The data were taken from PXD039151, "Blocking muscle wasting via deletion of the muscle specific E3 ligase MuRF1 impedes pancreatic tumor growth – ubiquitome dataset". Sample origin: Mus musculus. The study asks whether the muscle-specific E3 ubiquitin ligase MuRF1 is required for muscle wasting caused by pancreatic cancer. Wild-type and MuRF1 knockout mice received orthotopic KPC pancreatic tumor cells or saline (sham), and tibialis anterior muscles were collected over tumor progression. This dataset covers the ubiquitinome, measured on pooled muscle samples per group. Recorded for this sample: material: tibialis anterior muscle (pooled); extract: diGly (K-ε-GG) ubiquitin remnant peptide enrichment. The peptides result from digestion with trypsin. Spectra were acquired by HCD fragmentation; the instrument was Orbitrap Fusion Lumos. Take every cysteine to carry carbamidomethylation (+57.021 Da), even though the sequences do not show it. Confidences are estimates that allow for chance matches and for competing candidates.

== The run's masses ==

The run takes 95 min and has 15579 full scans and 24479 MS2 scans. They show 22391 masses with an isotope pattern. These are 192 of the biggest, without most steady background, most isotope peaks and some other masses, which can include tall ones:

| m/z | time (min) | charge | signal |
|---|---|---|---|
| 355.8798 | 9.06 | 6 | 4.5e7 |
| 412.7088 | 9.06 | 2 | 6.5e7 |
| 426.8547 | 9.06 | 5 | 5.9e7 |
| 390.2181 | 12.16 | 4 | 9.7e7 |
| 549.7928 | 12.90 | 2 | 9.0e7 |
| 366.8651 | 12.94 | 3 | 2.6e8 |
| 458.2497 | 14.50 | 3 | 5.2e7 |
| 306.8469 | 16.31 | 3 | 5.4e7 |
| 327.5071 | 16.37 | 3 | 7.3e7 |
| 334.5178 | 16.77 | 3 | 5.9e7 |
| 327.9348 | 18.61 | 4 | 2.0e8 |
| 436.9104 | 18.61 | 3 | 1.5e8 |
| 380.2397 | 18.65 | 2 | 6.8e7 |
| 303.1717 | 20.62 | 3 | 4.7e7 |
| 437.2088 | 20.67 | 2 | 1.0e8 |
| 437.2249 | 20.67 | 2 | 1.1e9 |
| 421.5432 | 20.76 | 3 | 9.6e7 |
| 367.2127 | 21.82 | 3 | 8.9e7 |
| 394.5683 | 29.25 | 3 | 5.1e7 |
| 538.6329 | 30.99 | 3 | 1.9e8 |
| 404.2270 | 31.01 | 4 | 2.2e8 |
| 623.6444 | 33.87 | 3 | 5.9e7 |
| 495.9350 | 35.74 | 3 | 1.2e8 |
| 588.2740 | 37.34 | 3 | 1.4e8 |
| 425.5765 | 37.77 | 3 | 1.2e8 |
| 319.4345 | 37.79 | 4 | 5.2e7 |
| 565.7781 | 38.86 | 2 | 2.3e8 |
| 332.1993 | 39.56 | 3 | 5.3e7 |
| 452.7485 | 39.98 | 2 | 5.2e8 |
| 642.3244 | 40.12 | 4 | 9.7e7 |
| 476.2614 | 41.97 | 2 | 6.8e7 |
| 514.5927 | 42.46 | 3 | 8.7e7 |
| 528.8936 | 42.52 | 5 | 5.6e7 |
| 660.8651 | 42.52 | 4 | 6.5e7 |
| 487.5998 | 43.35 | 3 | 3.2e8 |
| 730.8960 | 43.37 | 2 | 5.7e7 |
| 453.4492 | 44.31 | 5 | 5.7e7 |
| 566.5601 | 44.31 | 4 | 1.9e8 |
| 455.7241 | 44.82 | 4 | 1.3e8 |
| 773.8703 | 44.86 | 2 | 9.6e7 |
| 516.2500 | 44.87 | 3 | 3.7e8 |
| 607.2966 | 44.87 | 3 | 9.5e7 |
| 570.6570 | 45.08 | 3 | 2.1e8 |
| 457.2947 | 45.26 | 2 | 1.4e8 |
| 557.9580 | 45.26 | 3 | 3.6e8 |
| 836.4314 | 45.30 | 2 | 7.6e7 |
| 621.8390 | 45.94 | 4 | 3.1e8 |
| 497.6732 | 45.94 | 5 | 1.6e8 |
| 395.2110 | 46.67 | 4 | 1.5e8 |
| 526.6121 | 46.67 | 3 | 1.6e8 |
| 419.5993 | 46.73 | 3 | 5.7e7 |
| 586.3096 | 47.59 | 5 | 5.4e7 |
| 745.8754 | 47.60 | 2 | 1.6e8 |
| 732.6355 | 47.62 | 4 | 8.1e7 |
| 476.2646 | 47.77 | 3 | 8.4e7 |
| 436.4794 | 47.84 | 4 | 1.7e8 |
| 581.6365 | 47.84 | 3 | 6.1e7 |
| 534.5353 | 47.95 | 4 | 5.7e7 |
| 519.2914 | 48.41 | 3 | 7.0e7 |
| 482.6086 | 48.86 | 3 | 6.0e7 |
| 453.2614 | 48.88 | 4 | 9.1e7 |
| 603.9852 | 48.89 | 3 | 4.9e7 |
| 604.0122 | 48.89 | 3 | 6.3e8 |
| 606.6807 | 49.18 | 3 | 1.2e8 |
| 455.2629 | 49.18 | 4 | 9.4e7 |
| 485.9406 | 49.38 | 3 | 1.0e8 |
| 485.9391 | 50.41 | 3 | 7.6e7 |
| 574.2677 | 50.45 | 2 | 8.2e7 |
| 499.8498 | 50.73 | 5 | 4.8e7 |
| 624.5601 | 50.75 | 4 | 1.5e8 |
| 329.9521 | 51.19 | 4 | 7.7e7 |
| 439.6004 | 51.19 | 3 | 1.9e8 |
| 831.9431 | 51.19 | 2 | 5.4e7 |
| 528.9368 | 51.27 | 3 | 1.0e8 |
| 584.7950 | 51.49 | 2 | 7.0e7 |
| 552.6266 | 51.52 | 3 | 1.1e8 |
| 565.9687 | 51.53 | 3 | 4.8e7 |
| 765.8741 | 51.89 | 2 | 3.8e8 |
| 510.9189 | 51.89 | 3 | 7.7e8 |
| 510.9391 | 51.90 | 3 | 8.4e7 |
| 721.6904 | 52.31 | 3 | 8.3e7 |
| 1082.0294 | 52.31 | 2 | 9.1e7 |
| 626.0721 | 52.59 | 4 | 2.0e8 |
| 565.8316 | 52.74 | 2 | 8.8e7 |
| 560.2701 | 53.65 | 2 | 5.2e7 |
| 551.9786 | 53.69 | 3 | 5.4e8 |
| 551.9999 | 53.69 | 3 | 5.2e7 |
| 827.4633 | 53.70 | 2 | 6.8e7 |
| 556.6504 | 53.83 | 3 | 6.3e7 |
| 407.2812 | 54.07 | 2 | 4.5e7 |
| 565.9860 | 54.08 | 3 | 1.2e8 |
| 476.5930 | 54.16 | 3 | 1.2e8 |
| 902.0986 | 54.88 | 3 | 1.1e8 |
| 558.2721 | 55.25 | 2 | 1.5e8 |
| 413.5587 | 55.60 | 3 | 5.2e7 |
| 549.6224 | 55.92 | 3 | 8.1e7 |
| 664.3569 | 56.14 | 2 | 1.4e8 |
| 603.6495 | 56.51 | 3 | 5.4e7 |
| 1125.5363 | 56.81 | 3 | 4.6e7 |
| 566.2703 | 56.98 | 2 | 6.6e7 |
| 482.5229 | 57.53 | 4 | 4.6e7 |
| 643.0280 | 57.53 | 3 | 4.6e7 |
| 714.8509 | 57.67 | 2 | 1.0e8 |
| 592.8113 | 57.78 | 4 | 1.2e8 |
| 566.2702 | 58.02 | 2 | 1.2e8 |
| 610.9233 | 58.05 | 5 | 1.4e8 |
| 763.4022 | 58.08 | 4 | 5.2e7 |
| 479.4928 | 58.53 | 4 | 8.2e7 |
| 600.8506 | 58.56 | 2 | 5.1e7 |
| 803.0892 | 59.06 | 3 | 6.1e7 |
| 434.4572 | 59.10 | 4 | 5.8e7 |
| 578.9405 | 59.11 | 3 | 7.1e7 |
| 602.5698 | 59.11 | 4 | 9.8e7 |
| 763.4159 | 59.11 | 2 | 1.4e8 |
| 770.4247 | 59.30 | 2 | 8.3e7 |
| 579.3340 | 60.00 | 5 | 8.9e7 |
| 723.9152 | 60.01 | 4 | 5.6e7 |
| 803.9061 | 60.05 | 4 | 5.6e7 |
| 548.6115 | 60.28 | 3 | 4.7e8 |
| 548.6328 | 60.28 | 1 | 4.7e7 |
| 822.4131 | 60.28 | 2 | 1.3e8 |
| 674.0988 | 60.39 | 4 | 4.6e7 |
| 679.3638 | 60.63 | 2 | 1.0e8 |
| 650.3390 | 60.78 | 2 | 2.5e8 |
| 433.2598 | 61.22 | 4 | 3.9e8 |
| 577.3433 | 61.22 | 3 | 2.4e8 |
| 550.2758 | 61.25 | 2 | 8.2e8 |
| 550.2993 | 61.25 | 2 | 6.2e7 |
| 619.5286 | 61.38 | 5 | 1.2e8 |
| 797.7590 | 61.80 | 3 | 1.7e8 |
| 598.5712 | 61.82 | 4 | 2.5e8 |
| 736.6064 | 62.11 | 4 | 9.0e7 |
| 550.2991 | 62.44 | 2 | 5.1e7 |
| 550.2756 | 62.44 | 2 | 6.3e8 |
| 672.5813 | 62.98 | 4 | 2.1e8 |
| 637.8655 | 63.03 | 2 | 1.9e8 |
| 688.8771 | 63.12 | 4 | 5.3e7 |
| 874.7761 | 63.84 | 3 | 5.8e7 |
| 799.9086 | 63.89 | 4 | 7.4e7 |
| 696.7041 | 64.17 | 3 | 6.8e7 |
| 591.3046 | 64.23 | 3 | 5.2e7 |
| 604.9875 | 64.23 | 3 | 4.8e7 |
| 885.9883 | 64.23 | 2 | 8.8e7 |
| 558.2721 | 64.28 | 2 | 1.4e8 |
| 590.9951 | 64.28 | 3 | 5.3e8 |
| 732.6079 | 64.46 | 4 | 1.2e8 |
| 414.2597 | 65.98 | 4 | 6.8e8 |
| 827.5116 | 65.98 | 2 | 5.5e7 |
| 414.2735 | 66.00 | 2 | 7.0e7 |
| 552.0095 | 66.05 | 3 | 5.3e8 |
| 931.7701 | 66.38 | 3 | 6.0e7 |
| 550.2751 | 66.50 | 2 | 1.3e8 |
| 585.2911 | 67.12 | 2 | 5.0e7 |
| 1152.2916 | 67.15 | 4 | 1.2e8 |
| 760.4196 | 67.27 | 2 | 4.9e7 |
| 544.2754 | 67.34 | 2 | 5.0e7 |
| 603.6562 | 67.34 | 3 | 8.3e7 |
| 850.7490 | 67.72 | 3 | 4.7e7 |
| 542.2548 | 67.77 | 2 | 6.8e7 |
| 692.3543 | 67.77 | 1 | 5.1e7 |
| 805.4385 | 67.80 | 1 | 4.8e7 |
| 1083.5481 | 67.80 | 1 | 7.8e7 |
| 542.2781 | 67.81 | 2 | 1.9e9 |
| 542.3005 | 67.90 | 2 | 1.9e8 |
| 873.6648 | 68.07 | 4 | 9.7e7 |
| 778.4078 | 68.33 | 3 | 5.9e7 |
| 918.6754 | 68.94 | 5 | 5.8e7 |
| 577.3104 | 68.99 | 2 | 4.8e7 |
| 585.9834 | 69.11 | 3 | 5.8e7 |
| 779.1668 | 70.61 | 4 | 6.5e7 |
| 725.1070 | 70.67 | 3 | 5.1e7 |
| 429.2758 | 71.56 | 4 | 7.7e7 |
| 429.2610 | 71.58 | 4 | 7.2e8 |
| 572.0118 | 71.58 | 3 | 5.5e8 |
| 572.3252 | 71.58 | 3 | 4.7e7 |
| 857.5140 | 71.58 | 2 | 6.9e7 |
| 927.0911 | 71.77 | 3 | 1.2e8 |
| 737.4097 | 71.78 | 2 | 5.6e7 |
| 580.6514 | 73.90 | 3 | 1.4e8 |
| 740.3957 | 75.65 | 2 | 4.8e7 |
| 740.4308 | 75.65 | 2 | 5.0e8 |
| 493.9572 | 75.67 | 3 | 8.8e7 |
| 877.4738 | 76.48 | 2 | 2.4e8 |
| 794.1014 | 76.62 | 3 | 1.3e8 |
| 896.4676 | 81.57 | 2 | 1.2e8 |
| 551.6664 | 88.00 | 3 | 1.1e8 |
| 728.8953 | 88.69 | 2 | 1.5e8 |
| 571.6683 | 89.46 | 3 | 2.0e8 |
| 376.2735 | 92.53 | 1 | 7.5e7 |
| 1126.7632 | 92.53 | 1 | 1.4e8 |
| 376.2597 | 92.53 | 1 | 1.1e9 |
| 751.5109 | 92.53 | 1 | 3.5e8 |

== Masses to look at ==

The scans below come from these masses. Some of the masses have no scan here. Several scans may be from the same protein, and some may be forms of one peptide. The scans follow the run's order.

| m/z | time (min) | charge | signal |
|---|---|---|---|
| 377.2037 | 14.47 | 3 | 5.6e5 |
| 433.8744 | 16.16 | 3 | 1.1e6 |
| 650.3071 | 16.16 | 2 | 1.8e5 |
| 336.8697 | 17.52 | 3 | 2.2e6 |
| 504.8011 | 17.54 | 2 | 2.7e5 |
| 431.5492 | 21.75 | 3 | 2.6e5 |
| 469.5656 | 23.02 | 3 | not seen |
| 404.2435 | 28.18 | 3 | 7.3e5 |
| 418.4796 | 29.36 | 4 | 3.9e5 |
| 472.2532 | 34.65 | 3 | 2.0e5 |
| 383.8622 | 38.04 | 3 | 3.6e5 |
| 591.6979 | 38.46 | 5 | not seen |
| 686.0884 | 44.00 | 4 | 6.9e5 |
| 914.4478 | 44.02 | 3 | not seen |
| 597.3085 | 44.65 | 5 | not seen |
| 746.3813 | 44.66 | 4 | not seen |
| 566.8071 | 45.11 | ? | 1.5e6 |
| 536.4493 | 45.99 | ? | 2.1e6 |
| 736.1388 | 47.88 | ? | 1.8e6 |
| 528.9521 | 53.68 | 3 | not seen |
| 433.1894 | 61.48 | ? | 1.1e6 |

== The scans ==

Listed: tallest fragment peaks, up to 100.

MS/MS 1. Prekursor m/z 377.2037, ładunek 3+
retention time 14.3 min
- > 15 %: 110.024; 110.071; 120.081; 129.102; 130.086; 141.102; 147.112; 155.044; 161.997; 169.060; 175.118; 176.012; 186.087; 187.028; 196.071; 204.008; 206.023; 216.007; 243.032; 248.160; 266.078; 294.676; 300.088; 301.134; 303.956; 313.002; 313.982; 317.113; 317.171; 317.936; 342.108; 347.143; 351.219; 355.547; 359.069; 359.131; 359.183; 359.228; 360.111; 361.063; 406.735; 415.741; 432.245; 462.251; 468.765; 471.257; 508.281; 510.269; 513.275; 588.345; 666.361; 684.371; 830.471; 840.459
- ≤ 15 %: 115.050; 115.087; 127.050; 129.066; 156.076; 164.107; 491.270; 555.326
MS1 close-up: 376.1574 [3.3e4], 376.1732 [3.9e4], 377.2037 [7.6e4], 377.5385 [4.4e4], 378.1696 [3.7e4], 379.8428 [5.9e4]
Suggested sequence: NGQEIRPSTK
Confidence: firm
From: Myosin-binding protein C, slow-type (Mybpc1, A0A571BEN1)
Annotated peaks:
  147.112 y1 +K
  248.160 y2 +T
  432.245 y4 +PS
  588.345 y5 +R
  294.676 y5 2+
  351.219 y6 2+ +I
  830.471 y7 +E
  415.741 y7 2+
  508.281 y9 2+ +GQ
  129.102 y1-H2O
  130.086 y1-NH3
  406.735 y7-H2O 2+
  471.257 y8-NH3 2+
  155.044 b2-NH3

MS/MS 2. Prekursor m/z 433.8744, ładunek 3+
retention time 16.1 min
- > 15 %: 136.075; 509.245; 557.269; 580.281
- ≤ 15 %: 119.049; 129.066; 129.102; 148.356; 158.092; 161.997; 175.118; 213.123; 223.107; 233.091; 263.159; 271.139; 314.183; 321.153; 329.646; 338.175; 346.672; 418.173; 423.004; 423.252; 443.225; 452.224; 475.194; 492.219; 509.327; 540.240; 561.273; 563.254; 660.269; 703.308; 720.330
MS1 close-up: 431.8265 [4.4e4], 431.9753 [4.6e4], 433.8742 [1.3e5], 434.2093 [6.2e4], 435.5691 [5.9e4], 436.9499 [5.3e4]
Suggested sequence: AK[GG]ENYAGNYR
Confidence: firm
From: Myosin-binding protein C, slow-type (Mybpc1, A0A571BEN1)
Annotated peaks:
  175.118 y1 +R
  452.224 y3 +NY
  509.245 y4 +G
  580.281 y5 +A
  314.183 b2 +AK[GG]
  443.225 b3 +E
  557.269 b4 +N
  720.330 b5 +Y
  563.254 b9 2+
  158.092 y1-NH3
  321.153 y2-NH3
  492.219 y4-NH3
  540.240 b4-NH3
  703.308 b5-NH3
  129.066 int AG
  136.075 imm Y

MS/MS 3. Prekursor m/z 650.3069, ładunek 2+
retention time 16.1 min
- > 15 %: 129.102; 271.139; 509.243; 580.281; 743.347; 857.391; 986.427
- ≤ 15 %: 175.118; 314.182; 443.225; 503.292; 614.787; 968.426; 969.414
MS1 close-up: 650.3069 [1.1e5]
Same neutral mass as scan 2, at another charge and at about the same time. The peaks in common include scan 2's b2, b3, y1, y4 and y5.
Suggested sequence: AK[GG]ENYAGNYR
Confidence: firm
From: Myosin-binding protein C, slow-type (Mybpc1, A0A571BEN1)
Annotated peaks:
  175.118 y1 +R
  509.243 y4 +GNY
  580.281 y5 +A
  743.347 y6 +Y
  857.391 y7 +N
  986.427 y8 +E
  614.787 y9 2+ +K[GG]
  314.182 b2 +AK[GG]
  443.225 b3 +E
  968.426 y8-H2O
  969.414 y8-NH3

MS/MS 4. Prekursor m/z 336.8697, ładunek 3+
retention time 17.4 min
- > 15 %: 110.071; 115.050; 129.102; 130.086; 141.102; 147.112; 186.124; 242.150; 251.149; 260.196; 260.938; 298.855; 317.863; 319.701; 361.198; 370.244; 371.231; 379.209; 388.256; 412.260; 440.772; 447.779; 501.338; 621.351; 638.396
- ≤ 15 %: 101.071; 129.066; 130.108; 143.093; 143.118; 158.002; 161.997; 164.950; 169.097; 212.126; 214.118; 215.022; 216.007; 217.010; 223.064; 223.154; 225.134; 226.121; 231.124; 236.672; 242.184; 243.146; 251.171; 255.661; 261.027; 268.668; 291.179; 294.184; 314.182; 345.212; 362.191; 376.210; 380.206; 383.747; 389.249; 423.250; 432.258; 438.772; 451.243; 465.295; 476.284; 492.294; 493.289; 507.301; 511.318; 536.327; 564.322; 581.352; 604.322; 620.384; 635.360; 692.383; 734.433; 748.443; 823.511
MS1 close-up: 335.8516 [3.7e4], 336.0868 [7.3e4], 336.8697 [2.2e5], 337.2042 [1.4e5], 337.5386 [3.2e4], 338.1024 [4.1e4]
Suggested sequence: AGK[GG]HLQLK
Confidence: firm
From: Myosin-binding protein C, slow-type (Mybpc1, A0A571BEN1)
Annotated peaks:
  147.112 y1 +K
  260.196 y2 +L
  388.256 y3 +Q
  501.338 y4 +L
  251.171 y4 2+
  638.396 y5 +H
  319.701 y5 2+
  440.772 y6 2+ +K[GG]
  294.184 y6 3+
  129.066 b2 +AG
  621.351 b5 +K[GG]HL
  129.102 y1-H2O
  130.086 y1-NH3
  242.184 y2-H2O
  370.244 y3-H2O
  371.231 y3-NH3
  432.258 y6-NH3 2+
  604.322 b5-NH3
  101.071 a2
  379.209 int HLQ
  492.294 int HLQL
  493.289 int K[GG]HL
  110.071 imm H

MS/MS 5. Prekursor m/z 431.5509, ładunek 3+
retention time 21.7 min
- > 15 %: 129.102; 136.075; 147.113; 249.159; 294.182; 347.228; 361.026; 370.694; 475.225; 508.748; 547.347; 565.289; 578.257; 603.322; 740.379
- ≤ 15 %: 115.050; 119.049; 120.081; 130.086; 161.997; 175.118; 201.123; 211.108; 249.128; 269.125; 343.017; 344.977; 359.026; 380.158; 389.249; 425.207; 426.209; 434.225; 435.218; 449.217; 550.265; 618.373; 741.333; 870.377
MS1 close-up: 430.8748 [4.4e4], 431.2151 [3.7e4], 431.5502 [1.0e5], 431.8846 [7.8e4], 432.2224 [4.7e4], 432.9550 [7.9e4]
Suggested sequence: YIFEHKGNER
Confidence: firm
From: Myosin-binding protein C, slow-type (Mybpc1, A0A571BEN1)
Annotated peaks:
  175.118 y1 +R
  475.225 y4 +GNE
  603.322 y5 +K
  740.379 y6 +H
  370.694 y6 2+
  435.218 y7 2+ +E
  508.748 y8 2+ +F
  565.289 y9 2+ +I
  426.209 y7-H2O 2+
  249.159 a2
  120.081 imm F
  136.075 imm Y

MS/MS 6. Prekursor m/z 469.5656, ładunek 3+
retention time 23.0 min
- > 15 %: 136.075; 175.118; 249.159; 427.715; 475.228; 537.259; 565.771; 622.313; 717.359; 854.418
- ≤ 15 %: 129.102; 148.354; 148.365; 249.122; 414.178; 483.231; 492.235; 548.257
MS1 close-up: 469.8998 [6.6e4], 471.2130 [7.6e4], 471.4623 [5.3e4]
Against scan 5, this peptide measures about 114.04 Da heavier. Shared peaks include that scan's y1 and y4. Moved by the same mass, divided by the ion's charge: that scan's y5 to 717.359, y6 to 854.418, y6 2+ to 427.715, y7 2+ to 492.235, y8 2+ to 565.771.
Suggested sequence: YIFEHK[GG]GNER
Confidence: firm
From: Myosin-binding protein C, slow-type (Mybpc1, A0A571BEN1)
Annotated peaks:
  175.118 y1 +R
  475.228 y4 +GNE
  717.359 y5 +K[GG]
  854.418 y6 +H
  427.715 y6 2+
  492.235 y7 2+ +E
  565.771 y8 2+ +F
  622.313 y9 2+ +I
  483.231 y7-H2O 2+
  249.159 a2
  414.178 int FEH
  136.075 imm Y

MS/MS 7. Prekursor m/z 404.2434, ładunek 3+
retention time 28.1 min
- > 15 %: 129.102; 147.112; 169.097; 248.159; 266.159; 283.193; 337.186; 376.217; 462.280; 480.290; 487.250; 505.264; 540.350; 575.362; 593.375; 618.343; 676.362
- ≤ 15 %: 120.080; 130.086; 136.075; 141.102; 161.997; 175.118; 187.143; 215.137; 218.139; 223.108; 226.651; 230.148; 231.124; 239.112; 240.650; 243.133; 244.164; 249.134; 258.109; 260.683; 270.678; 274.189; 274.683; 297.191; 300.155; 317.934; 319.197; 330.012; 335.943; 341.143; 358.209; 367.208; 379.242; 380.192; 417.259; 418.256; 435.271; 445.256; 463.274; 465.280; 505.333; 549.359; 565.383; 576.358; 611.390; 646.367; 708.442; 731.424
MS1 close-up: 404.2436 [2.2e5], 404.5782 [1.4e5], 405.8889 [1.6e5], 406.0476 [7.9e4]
Suggested sequence: KHTLIIEGATK
Confidence: firm
From: Myosin-binding protein C, slow-type (Mybpc1, A0A571BEN1)
Annotated peaks:
  147.112 y1 +K
  248.159 y2 +T
  319.197 y3 +A
  376.217 y4 +G
  505.264 y5 +E
  618.343 y6 +I
  731.424 y7 +I
  266.159 b2 +KH
  367.208 b3 +T
  480.290 b4 +L
  240.650 b4 2+
  593.375 b5 +I
  297.191 b5 2+
  418.256 b7 2+ +IE
  129.102 y1-H2O
  130.086 y1-NH3
  230.148 y2-H2O
  358.209 y4-H2O
  487.250 y5-H2O
  249.134 b2-NH3
  462.280 b4-H2O
  575.362 b5-H2O
  565.383 a5
  187.143 int TL-CO
  215.137 int TL
  239.112 int HT
  243.133 int IE
  258.109 int EGA
  300.155 int IEG
  465.280 int HTLI

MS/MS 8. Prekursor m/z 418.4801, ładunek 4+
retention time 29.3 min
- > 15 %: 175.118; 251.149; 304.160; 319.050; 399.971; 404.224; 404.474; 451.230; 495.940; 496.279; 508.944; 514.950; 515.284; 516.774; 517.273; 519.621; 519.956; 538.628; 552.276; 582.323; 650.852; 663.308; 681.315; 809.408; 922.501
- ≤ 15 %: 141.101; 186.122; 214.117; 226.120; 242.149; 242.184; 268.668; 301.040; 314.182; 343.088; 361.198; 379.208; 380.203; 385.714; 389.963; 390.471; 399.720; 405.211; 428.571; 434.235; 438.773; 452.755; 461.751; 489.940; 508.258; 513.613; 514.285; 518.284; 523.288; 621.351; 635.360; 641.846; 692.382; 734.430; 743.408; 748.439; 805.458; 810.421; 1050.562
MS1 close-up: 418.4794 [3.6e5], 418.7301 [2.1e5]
Against scan 4, the neutral mass is about 662.30 Da heavier. Recurring here: scan 4's b5. Moved by the same mass, divided by the ion's charge: that scan's y1 to 809.408 (y6 here), y2 to 922.501 (y7 here), y3 to 1050.562 (y8 here), y4 2+ to 582.323 (y9 2+ here), y5 2+ to 650.852 (y10 2+ here).
Suggested sequence: AGK[GG]HLQLKETFER
Confidence: firm
From: Myosin-binding protein C, slow-type (Mybpc1, A0A571BEN1)
Annotated peaks:
  175.118 y1 +R
  304.160 y2 +E
  451.230 y3 +F
  226.120 y3 2+
  552.276 y4 +T
  681.315 y5 +E
  809.408 y6 +K
  405.211 y6 2+
  922.501 y7 +L
  461.751 y7 2+
  1050.562 y8 +Q
  582.323 y9 2+ +L
  650.852 y10 2+ +H
  434.235 y10 3+
  514.950 y11 3+ +K[GG]
  508.258 b4
  621.351 b5 +L
  663.308 y5-H2O
  452.755 y7-H2O 2+
  516.774 y8-H2O 2+
  517.273 y8-NH3 2+
  641.846 y10-H2O 2+
  242.149 int LQ
  242.184 int LK
  251.149 int HL
  379.208 int HLQ
  380.203 int K[GG]H
  515.284 y11 3+ isotope

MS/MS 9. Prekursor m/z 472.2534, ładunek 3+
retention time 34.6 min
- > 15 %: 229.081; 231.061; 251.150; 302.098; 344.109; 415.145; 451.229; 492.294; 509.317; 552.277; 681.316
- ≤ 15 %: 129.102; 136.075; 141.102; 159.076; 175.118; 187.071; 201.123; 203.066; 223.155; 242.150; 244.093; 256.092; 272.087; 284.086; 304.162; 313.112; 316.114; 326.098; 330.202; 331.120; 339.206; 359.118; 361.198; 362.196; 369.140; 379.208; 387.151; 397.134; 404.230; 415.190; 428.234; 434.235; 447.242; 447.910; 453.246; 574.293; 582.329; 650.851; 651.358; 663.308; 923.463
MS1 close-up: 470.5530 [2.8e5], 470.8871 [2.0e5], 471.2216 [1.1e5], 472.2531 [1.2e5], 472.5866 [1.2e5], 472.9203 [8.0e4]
Against scan 8, this peptide measures about 256.15 Da lighter. Recurring here: scan 8's y1, y2, y3, y4 and y5.
Suggested sequence: HLQLK[GG]ETFER
Confidence: firm
From: Myosin-binding protein C, slow-type (Mybpc1, A0A571BEN1)
Annotated peaks:
  175.118 y1 +R
  304.162 y2 +E
  451.229 y3 +F
  552.277 y4 +T
  681.316 y5 +E
  923.463 y6 +K[GG]
  251.150 b2 +HL
  379.208 b3 +Q
  492.294 b4 +L
  663.308 y5-H2O
  574.293 y8-NH3 2+
  361.198 b3-H2O
  223.155 a2

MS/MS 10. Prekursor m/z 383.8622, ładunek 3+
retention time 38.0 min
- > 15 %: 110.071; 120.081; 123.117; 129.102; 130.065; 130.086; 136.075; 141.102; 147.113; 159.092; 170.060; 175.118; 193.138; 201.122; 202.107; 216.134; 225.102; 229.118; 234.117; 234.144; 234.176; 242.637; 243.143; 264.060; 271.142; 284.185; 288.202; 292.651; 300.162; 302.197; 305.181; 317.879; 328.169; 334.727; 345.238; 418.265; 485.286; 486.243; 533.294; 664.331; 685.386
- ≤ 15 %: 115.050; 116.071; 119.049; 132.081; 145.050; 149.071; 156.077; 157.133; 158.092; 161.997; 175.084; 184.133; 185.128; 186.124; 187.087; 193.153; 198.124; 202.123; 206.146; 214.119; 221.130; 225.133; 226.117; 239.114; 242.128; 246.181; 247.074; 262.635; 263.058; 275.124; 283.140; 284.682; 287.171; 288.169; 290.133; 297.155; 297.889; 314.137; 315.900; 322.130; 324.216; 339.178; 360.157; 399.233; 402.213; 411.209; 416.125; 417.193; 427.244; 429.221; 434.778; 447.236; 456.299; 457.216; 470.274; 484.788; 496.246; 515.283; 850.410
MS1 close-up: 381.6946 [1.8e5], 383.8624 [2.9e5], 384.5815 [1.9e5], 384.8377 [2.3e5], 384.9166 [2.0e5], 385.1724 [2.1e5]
Suggested sequence: GK[GG]WMDLASK
Confidence: firm
From: Myosin-binding protein C, slow-type (Mybpc1, A0A571BEN1)
Annotated peaks:
  147.113 y1 +K
  234.144 y2 +S
  305.181 y3 +A
  418.265 y4 +L
  533.294 y5 +D
  664.331 y6 +M
  850.410 y7 +W
  300.162 b2 +GK[GG]
  486.243 b3 +W
  129.102 y1-H2O
  130.086 y1-NH3
  216.134 y2-H2O
  287.171 y3-H2O
  201.122 y4-NH3 2+
  515.283 y5-H2O
  417.193 y7-NH3 2+
  283.140 b2-NH3
  360.157 int MDL
  159.092 imm W

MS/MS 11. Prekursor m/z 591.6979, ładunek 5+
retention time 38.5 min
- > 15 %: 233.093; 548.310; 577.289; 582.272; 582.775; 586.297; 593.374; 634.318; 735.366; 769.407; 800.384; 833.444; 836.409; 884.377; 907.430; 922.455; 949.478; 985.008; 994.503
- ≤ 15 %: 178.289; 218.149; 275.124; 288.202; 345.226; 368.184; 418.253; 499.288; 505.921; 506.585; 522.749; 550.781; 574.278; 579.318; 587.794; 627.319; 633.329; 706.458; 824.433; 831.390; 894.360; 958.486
Suggested sequence: KHTLIIEGATKADSAEYSAMTTGGQSSAK isolated at M+1
Confidence: good
From: Myosin-binding protein C, slow-type (Mybpc1, A0A571BEN1)
Annotated peaks:
  218.149 y2 +AK
  577.289 y6
  634.318 y7 +G
  735.366 y8 +T
  368.184 y8 2+
  836.409 y9 +T
  593.374 b5
  706.458 b6 +I
  418.253 b7 2+ +E
  833.444 b16 2+
  958.486 b18 2+ +YS
  824.433 b16-H2O 2+
  949.478 b18-H2O 2+
  985.008 b19-H2O 2+
  233.093 int MT

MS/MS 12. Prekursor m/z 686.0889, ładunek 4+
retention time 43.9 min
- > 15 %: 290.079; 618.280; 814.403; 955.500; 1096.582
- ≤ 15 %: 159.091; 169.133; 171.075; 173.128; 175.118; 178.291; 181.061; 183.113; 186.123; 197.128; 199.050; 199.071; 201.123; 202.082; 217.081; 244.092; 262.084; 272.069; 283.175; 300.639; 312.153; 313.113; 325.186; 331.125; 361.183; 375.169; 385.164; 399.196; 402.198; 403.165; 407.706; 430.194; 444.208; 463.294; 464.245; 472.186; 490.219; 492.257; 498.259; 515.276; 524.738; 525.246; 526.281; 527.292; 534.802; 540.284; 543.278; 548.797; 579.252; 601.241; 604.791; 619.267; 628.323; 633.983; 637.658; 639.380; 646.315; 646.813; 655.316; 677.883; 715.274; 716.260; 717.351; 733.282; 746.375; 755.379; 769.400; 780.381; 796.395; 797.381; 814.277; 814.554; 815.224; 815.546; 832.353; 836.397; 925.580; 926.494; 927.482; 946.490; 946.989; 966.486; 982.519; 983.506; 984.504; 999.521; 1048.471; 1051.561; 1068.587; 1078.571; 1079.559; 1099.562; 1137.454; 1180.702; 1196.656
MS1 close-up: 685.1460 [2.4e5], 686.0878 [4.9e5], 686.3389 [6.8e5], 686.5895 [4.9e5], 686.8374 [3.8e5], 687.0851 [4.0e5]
Suggested sequence: CEISENVPGKWTK[GG]NGLPVQEGER
Confidence: fair
Alternative assignments: CEISENVPGK[GG]WTKNGLPVQEGER - speculative
Localization is not certain.
From: Myosin-binding protein C, slow-type (Mybpc1, A0A571BEN1)
Annotated peaks under the best match:
  175.118 y1 +R
  361.183 y3 +GE
  490.219 y4 +E
  618.280 y5 +Q
  717.351 y6 +V
  814.403 y7 +P
  407.706 y7 2+
  927.482 y8 +L
  464.245 y8 2+
  984.504 y9 +G
  543.278 y13 3+
  955.500 y16 2+ +PGK
  780.381 y20 3+
  290.079 b2 +CE
  403.165 b3 +I
  733.282 b6 +SEN
  832.353 b7 +V
  300.639 y5-H2O 2+
  796.395 y7-H2O
  797.381 y7-NH3
  399.196 y7-NH3 2+
  966.486 y9-H2O
  946.490 y16-H2O 2+
  946.989 y16-NH3 2+
  272.069 b2-H2O
  472.186 b4-H2O
  715.274 b6-H2O
  716.260 b6-NH3
  262.084 a2
  375.169 a3
  169.133 int VP-CO
  173.128 int IS-CO
  183.113 int IS-H2O
  186.123 int GK
  197.128 int VP
  199.071 int SE-H2O
  201.123 int IS
  217.081 int SE
  244.092 int EN
  283.175 int PGK
  313.113 int SEN-H2O
  325.186 int PVQ
  331.125 int SEN
  430.194 int SENV
  444.208 int ISEN
  527.292 int K[GG]NGL
  159.091 imm W

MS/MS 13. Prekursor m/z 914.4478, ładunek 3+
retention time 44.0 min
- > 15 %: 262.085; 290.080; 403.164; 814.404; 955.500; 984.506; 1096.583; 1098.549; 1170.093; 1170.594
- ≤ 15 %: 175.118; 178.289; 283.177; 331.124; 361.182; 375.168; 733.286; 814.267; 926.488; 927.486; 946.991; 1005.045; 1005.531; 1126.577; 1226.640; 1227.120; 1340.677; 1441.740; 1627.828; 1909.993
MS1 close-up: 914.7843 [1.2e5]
Suggested sequence: CEISENVPGKWTK[GG]NGLPVQEGER
Confidence: firm
From: Myosin-binding protein C, slow-type (Mybpc1, A0A571BEN1)
Annotated peaks:
  175.118 y1 +R
  361.182 y3 +GE
  814.404 y7
  927.486 y8 +L
  984.506 y9 +G
  1098.549 y10 +N
  1340.677 y11 +K[GG]
  1441.740 y12 +T
  1627.828 y13 +W
  1909.993 y16 +PGK
  955.500 y16 2+
  1005.045 y17 2+ +V
  1170.093 y20 2+ +SEN
  1226.640 y21 2+ +I
  290.080 b2 +CE
  403.164 b3 +I
  733.286 b6 +SEN
  1126.577 b19 2+
  946.991 y16-NH3 2+
  262.085 a2
  375.168 a3
  283.177 int PGK
  331.124 int SEN
  1170.594 y20 2+ isotope

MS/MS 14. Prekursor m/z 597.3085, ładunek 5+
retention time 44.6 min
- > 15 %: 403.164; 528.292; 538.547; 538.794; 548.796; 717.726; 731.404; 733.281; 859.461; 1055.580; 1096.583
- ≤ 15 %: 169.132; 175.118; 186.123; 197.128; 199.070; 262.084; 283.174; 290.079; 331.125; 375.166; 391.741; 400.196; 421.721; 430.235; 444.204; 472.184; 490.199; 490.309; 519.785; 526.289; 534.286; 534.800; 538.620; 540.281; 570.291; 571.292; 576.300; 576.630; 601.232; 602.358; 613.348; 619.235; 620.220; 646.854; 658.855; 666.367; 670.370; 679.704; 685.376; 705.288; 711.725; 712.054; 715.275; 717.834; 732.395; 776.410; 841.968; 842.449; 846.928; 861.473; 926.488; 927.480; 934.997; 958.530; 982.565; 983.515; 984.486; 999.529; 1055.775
Against scan 13, this peptide measures about 241.18 Da heavier. Recurring here: that scan's b2, b3 and b6. Shifted by that mass: scan 13's y3 to 602.358 (y5 here), y7 to 1055.580 (y9 here).
Suggested sequence: CEISENVPGKWTK[GG]NGLPVQEGERLK
Confidence: good
From: Myosin-binding protein C, slow-type (Mybpc1, A0A571BEN1)
Annotated peaks:
  602.358 y5
  731.404 y6 +E
  859.461 y7 +Q
  430.235 y7 2+
  958.530 y8 +V
  1055.580 y9 +P
  528.292 y9 2+
  613.348 y11 2+ +GL
  670.370 y12 2+ +N
  841.968 y14 2+ +TK[GG]
  934.997 y15 2+ +W
  666.367 y16 3+ +K
  685.376 y17 3+ +G
  717.726 y18 3+ +P
  290.079 b2 +CE
  403.164 b3 +I
  490.199 b4 +S
  619.235 b5 +E
  733.281 b6 +N
  421.721 y7-NH3 2+
  519.785 y9-NH3 2+
  926.488 y15-NH3 2+
  472.184 b4-H2O
  601.232 b5-H2O
  715.275 b6-H2O
  262.084 a2
  375.166 a3
  705.288 a6
  169.132 int VP-CO
  186.123 int GK
  197.128 int VP
  283.174 int PGK
  331.125 int SEN

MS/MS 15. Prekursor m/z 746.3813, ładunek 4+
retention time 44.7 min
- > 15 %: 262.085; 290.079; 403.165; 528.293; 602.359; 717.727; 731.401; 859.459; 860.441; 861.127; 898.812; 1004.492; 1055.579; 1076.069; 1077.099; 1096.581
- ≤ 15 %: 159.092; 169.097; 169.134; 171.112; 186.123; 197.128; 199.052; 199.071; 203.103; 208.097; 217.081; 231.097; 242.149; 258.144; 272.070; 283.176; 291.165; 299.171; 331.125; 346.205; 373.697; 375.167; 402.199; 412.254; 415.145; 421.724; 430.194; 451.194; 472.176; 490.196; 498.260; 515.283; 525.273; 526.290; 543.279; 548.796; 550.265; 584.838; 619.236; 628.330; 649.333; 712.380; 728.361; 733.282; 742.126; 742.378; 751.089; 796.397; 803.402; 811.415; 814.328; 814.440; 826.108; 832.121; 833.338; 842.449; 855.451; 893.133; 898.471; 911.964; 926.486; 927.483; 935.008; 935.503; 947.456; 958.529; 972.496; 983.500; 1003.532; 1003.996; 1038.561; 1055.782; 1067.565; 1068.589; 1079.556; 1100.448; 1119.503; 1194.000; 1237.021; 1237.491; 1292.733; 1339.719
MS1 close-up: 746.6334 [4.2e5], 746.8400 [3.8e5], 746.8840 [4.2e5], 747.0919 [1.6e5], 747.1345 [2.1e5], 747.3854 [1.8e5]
The same neutral mass as scan 14, at another charge and at about the same time. Shared peaks include that scan's y5, y6, y7, y8, y9, y9 2+, y15 2+ and y18 3+.
Suggested sequence: CEISENVPGKWTK[GG]NGLPVQEGERLK
Confidence: fair
Alternative assignments: CEISENVPGK[GG]WTKNGLPVQEGERLK - speculative
Localization is not certain.
From: Myosin-binding protein C, slow-type (Mybpc1, A0A571BEN1)
Annotated peaks under the best match:
  602.359 y5
  731.401 y6 +E
  859.459 y7 +Q
  958.529 y8 +V
  1055.579 y9 +P
  528.293 y9 2+
  584.838 y10 2+ +L
  1339.719 y12 +NG
  935.008 y15 2+ +WTK[GG]
  1076.069 y18 2+ +PGK
  717.727 y18 3+
  898.471 y23 3+
  290.079 b2 +CE
  403.165 b3 +I
  490.196 b4 +S
  619.236 b5 +E
  733.282 b6 +N
  842.449 y7-NH3
  421.724 y7-NH3 2+
  1038.561 y9-NH3
  926.486 y15-NH3 2+
  1067.565 y18-NH3 2+
  272.070 b2-H2O
  814.328 b7-H2O
  1003.996 b17-H2O 2+
  1004.492 b17-NH3 2+
  262.085 a2
  375.167 a3
  742.126 p-NH3 4+
  169.134 int VP-CO
  171.112 int GL
  186.123 int GK
  197.128 int VP
  199.071 int SE-H2O
  217.081 int SE
  283.176 int PGK
  331.125 int SEN
  430.194 int SENV
  159.092 imm W
  742.378 p-NH3 4+ isotope
  898.812 y23 3+ isotope
  935.503 y15 2+ isotope

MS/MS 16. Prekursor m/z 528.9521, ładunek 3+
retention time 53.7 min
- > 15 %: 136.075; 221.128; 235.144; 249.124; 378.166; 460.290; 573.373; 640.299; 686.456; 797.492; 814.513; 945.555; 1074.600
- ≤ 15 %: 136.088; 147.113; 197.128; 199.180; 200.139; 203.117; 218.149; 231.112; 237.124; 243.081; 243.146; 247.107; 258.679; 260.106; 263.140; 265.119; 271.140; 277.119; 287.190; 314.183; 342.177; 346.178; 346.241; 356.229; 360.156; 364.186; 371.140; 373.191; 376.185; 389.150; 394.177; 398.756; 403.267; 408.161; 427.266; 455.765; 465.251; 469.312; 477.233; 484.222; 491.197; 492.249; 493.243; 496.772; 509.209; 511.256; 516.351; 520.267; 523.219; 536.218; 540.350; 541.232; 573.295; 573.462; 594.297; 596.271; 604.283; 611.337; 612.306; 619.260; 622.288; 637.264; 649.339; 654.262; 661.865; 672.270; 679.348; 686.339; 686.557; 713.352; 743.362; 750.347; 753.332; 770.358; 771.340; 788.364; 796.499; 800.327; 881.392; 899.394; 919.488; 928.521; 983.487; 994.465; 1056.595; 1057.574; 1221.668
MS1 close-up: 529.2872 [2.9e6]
Suggested sequence: VYTFEMQIIK[GG]AK
Confidence: firm
From: Myosin-binding protein C, slow-type (Mybpc1, A0A571BEN1)
Annotated peaks:
  147.113 y1 +K
  218.149 y2 +A
  460.290 y3 +K[GG]
  573.373 y4 +I
  287.190 y4 2+
  686.456 y5 +I
  814.513 y6 +Q
  945.555 y7 +M
  1074.600 y8 +E
  1221.668 y9 +F
  611.337 y9 2+
  661.865 y10 2+ +T
  263.140 b2 +VY
  364.186 b3 +T
  511.256 b4 +F
  640.299 b5 +E
  771.340 b6 +M
  899.394 b7 +Q
  200.139 y2-H2O
  797.492 y6-NH3
  928.521 y7-NH3
  1056.595 y8-H2O
  1057.574 y8-NH3
  346.178 b3-H2O
  493.243 b4-H2O
  622.288 b5-H2O
  753.332 b6-H2O
  881.392 b7-H2O
  994.465 b8-H2O
  235.144 a2
  612.306 a5
  221.128 int TF-CO
  231.112 int TF-H2O
  237.124 int YT-CO
  247.107 int YT-H2O
  249.124 int TF
  260.106 int MQ
  265.119 int YT
  277.119 int FE
  314.183 int K[GG]A
  356.229 int IK[GG]
  360.156 int TFE-H2O
  371.140 int EMQ-H2O
  373.191 int MQI
  378.166 int TFE
  389.150 int EMQ
  408.161 int FEM
  427.266 int IK[GG]A
  469.312 int IIK[GG]
  509.209 int TFEM
  536.218 int FEMQ
  540.350 int IIK[GG]A
  541.232 int YTFE
  136.075 imm Y

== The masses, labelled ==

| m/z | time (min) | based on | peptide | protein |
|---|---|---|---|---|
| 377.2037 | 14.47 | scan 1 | NGQEIRPSTK | Mybpc1 |
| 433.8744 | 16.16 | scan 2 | AK[GG]ENYAGNYR | Mybpc1 |
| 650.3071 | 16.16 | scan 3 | AK[GG]ENYAGNYR | Mybpc1 |
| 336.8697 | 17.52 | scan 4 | AGK[GG]HLQLK | Mybpc1 |
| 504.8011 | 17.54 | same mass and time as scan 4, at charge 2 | AGK[GG]HLQLK | Mybpc1 |
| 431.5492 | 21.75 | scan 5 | YIFEHKGNER | Mybpc1 |
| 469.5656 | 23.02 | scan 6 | YIFEHK[GG]GNER | Mybpc1 |
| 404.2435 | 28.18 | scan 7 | KHTLIIEGATK | Mybpc1 |
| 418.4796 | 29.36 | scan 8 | AGK[GG]HLQLKETFER | Mybpc1 |
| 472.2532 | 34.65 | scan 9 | HLQLK[GG]ETFER | Mybpc1 |
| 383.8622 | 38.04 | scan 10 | GK[GG]WMDLASK | Mybpc1 |
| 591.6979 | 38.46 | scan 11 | KHTLIIEGATKADSAEYSAMTTGGQSSAK isolated at M+1 | Mybpc1 |
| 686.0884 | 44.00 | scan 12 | CEISENVPGKWTK[GG]NGLPVQEGER (site uncertain) | Mybpc1 |
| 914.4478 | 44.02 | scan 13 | CEISENVPGKWTK[GG]NGLPVQEGER | Mybpc1 |
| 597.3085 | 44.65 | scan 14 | CEISENVPGKWTK[GG]NGLPVQEGERLK | Mybpc1 |
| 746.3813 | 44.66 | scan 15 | CEISENVPGKWTK[GG]NGLPVQEGERLK (site uncertain) | Mybpc1 |
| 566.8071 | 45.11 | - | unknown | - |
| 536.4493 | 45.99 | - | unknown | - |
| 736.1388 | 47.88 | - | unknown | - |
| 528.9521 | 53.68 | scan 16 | VYTFEMQIIK[GG]AK | Mybpc1 |
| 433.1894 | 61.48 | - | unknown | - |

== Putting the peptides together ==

- Scans 1, 2, 3, 4, 5, 6, 7, 8, 9, 10, 11, 12, 13, 14, 15 and 16: 12 peptides of Myosin-binding protein C, slow-type (Mybpc1, A0A571BEN1). These scans cover residues 84-105, 109-128, 275-294, 384-412 and 441-465 of its 1139 residues.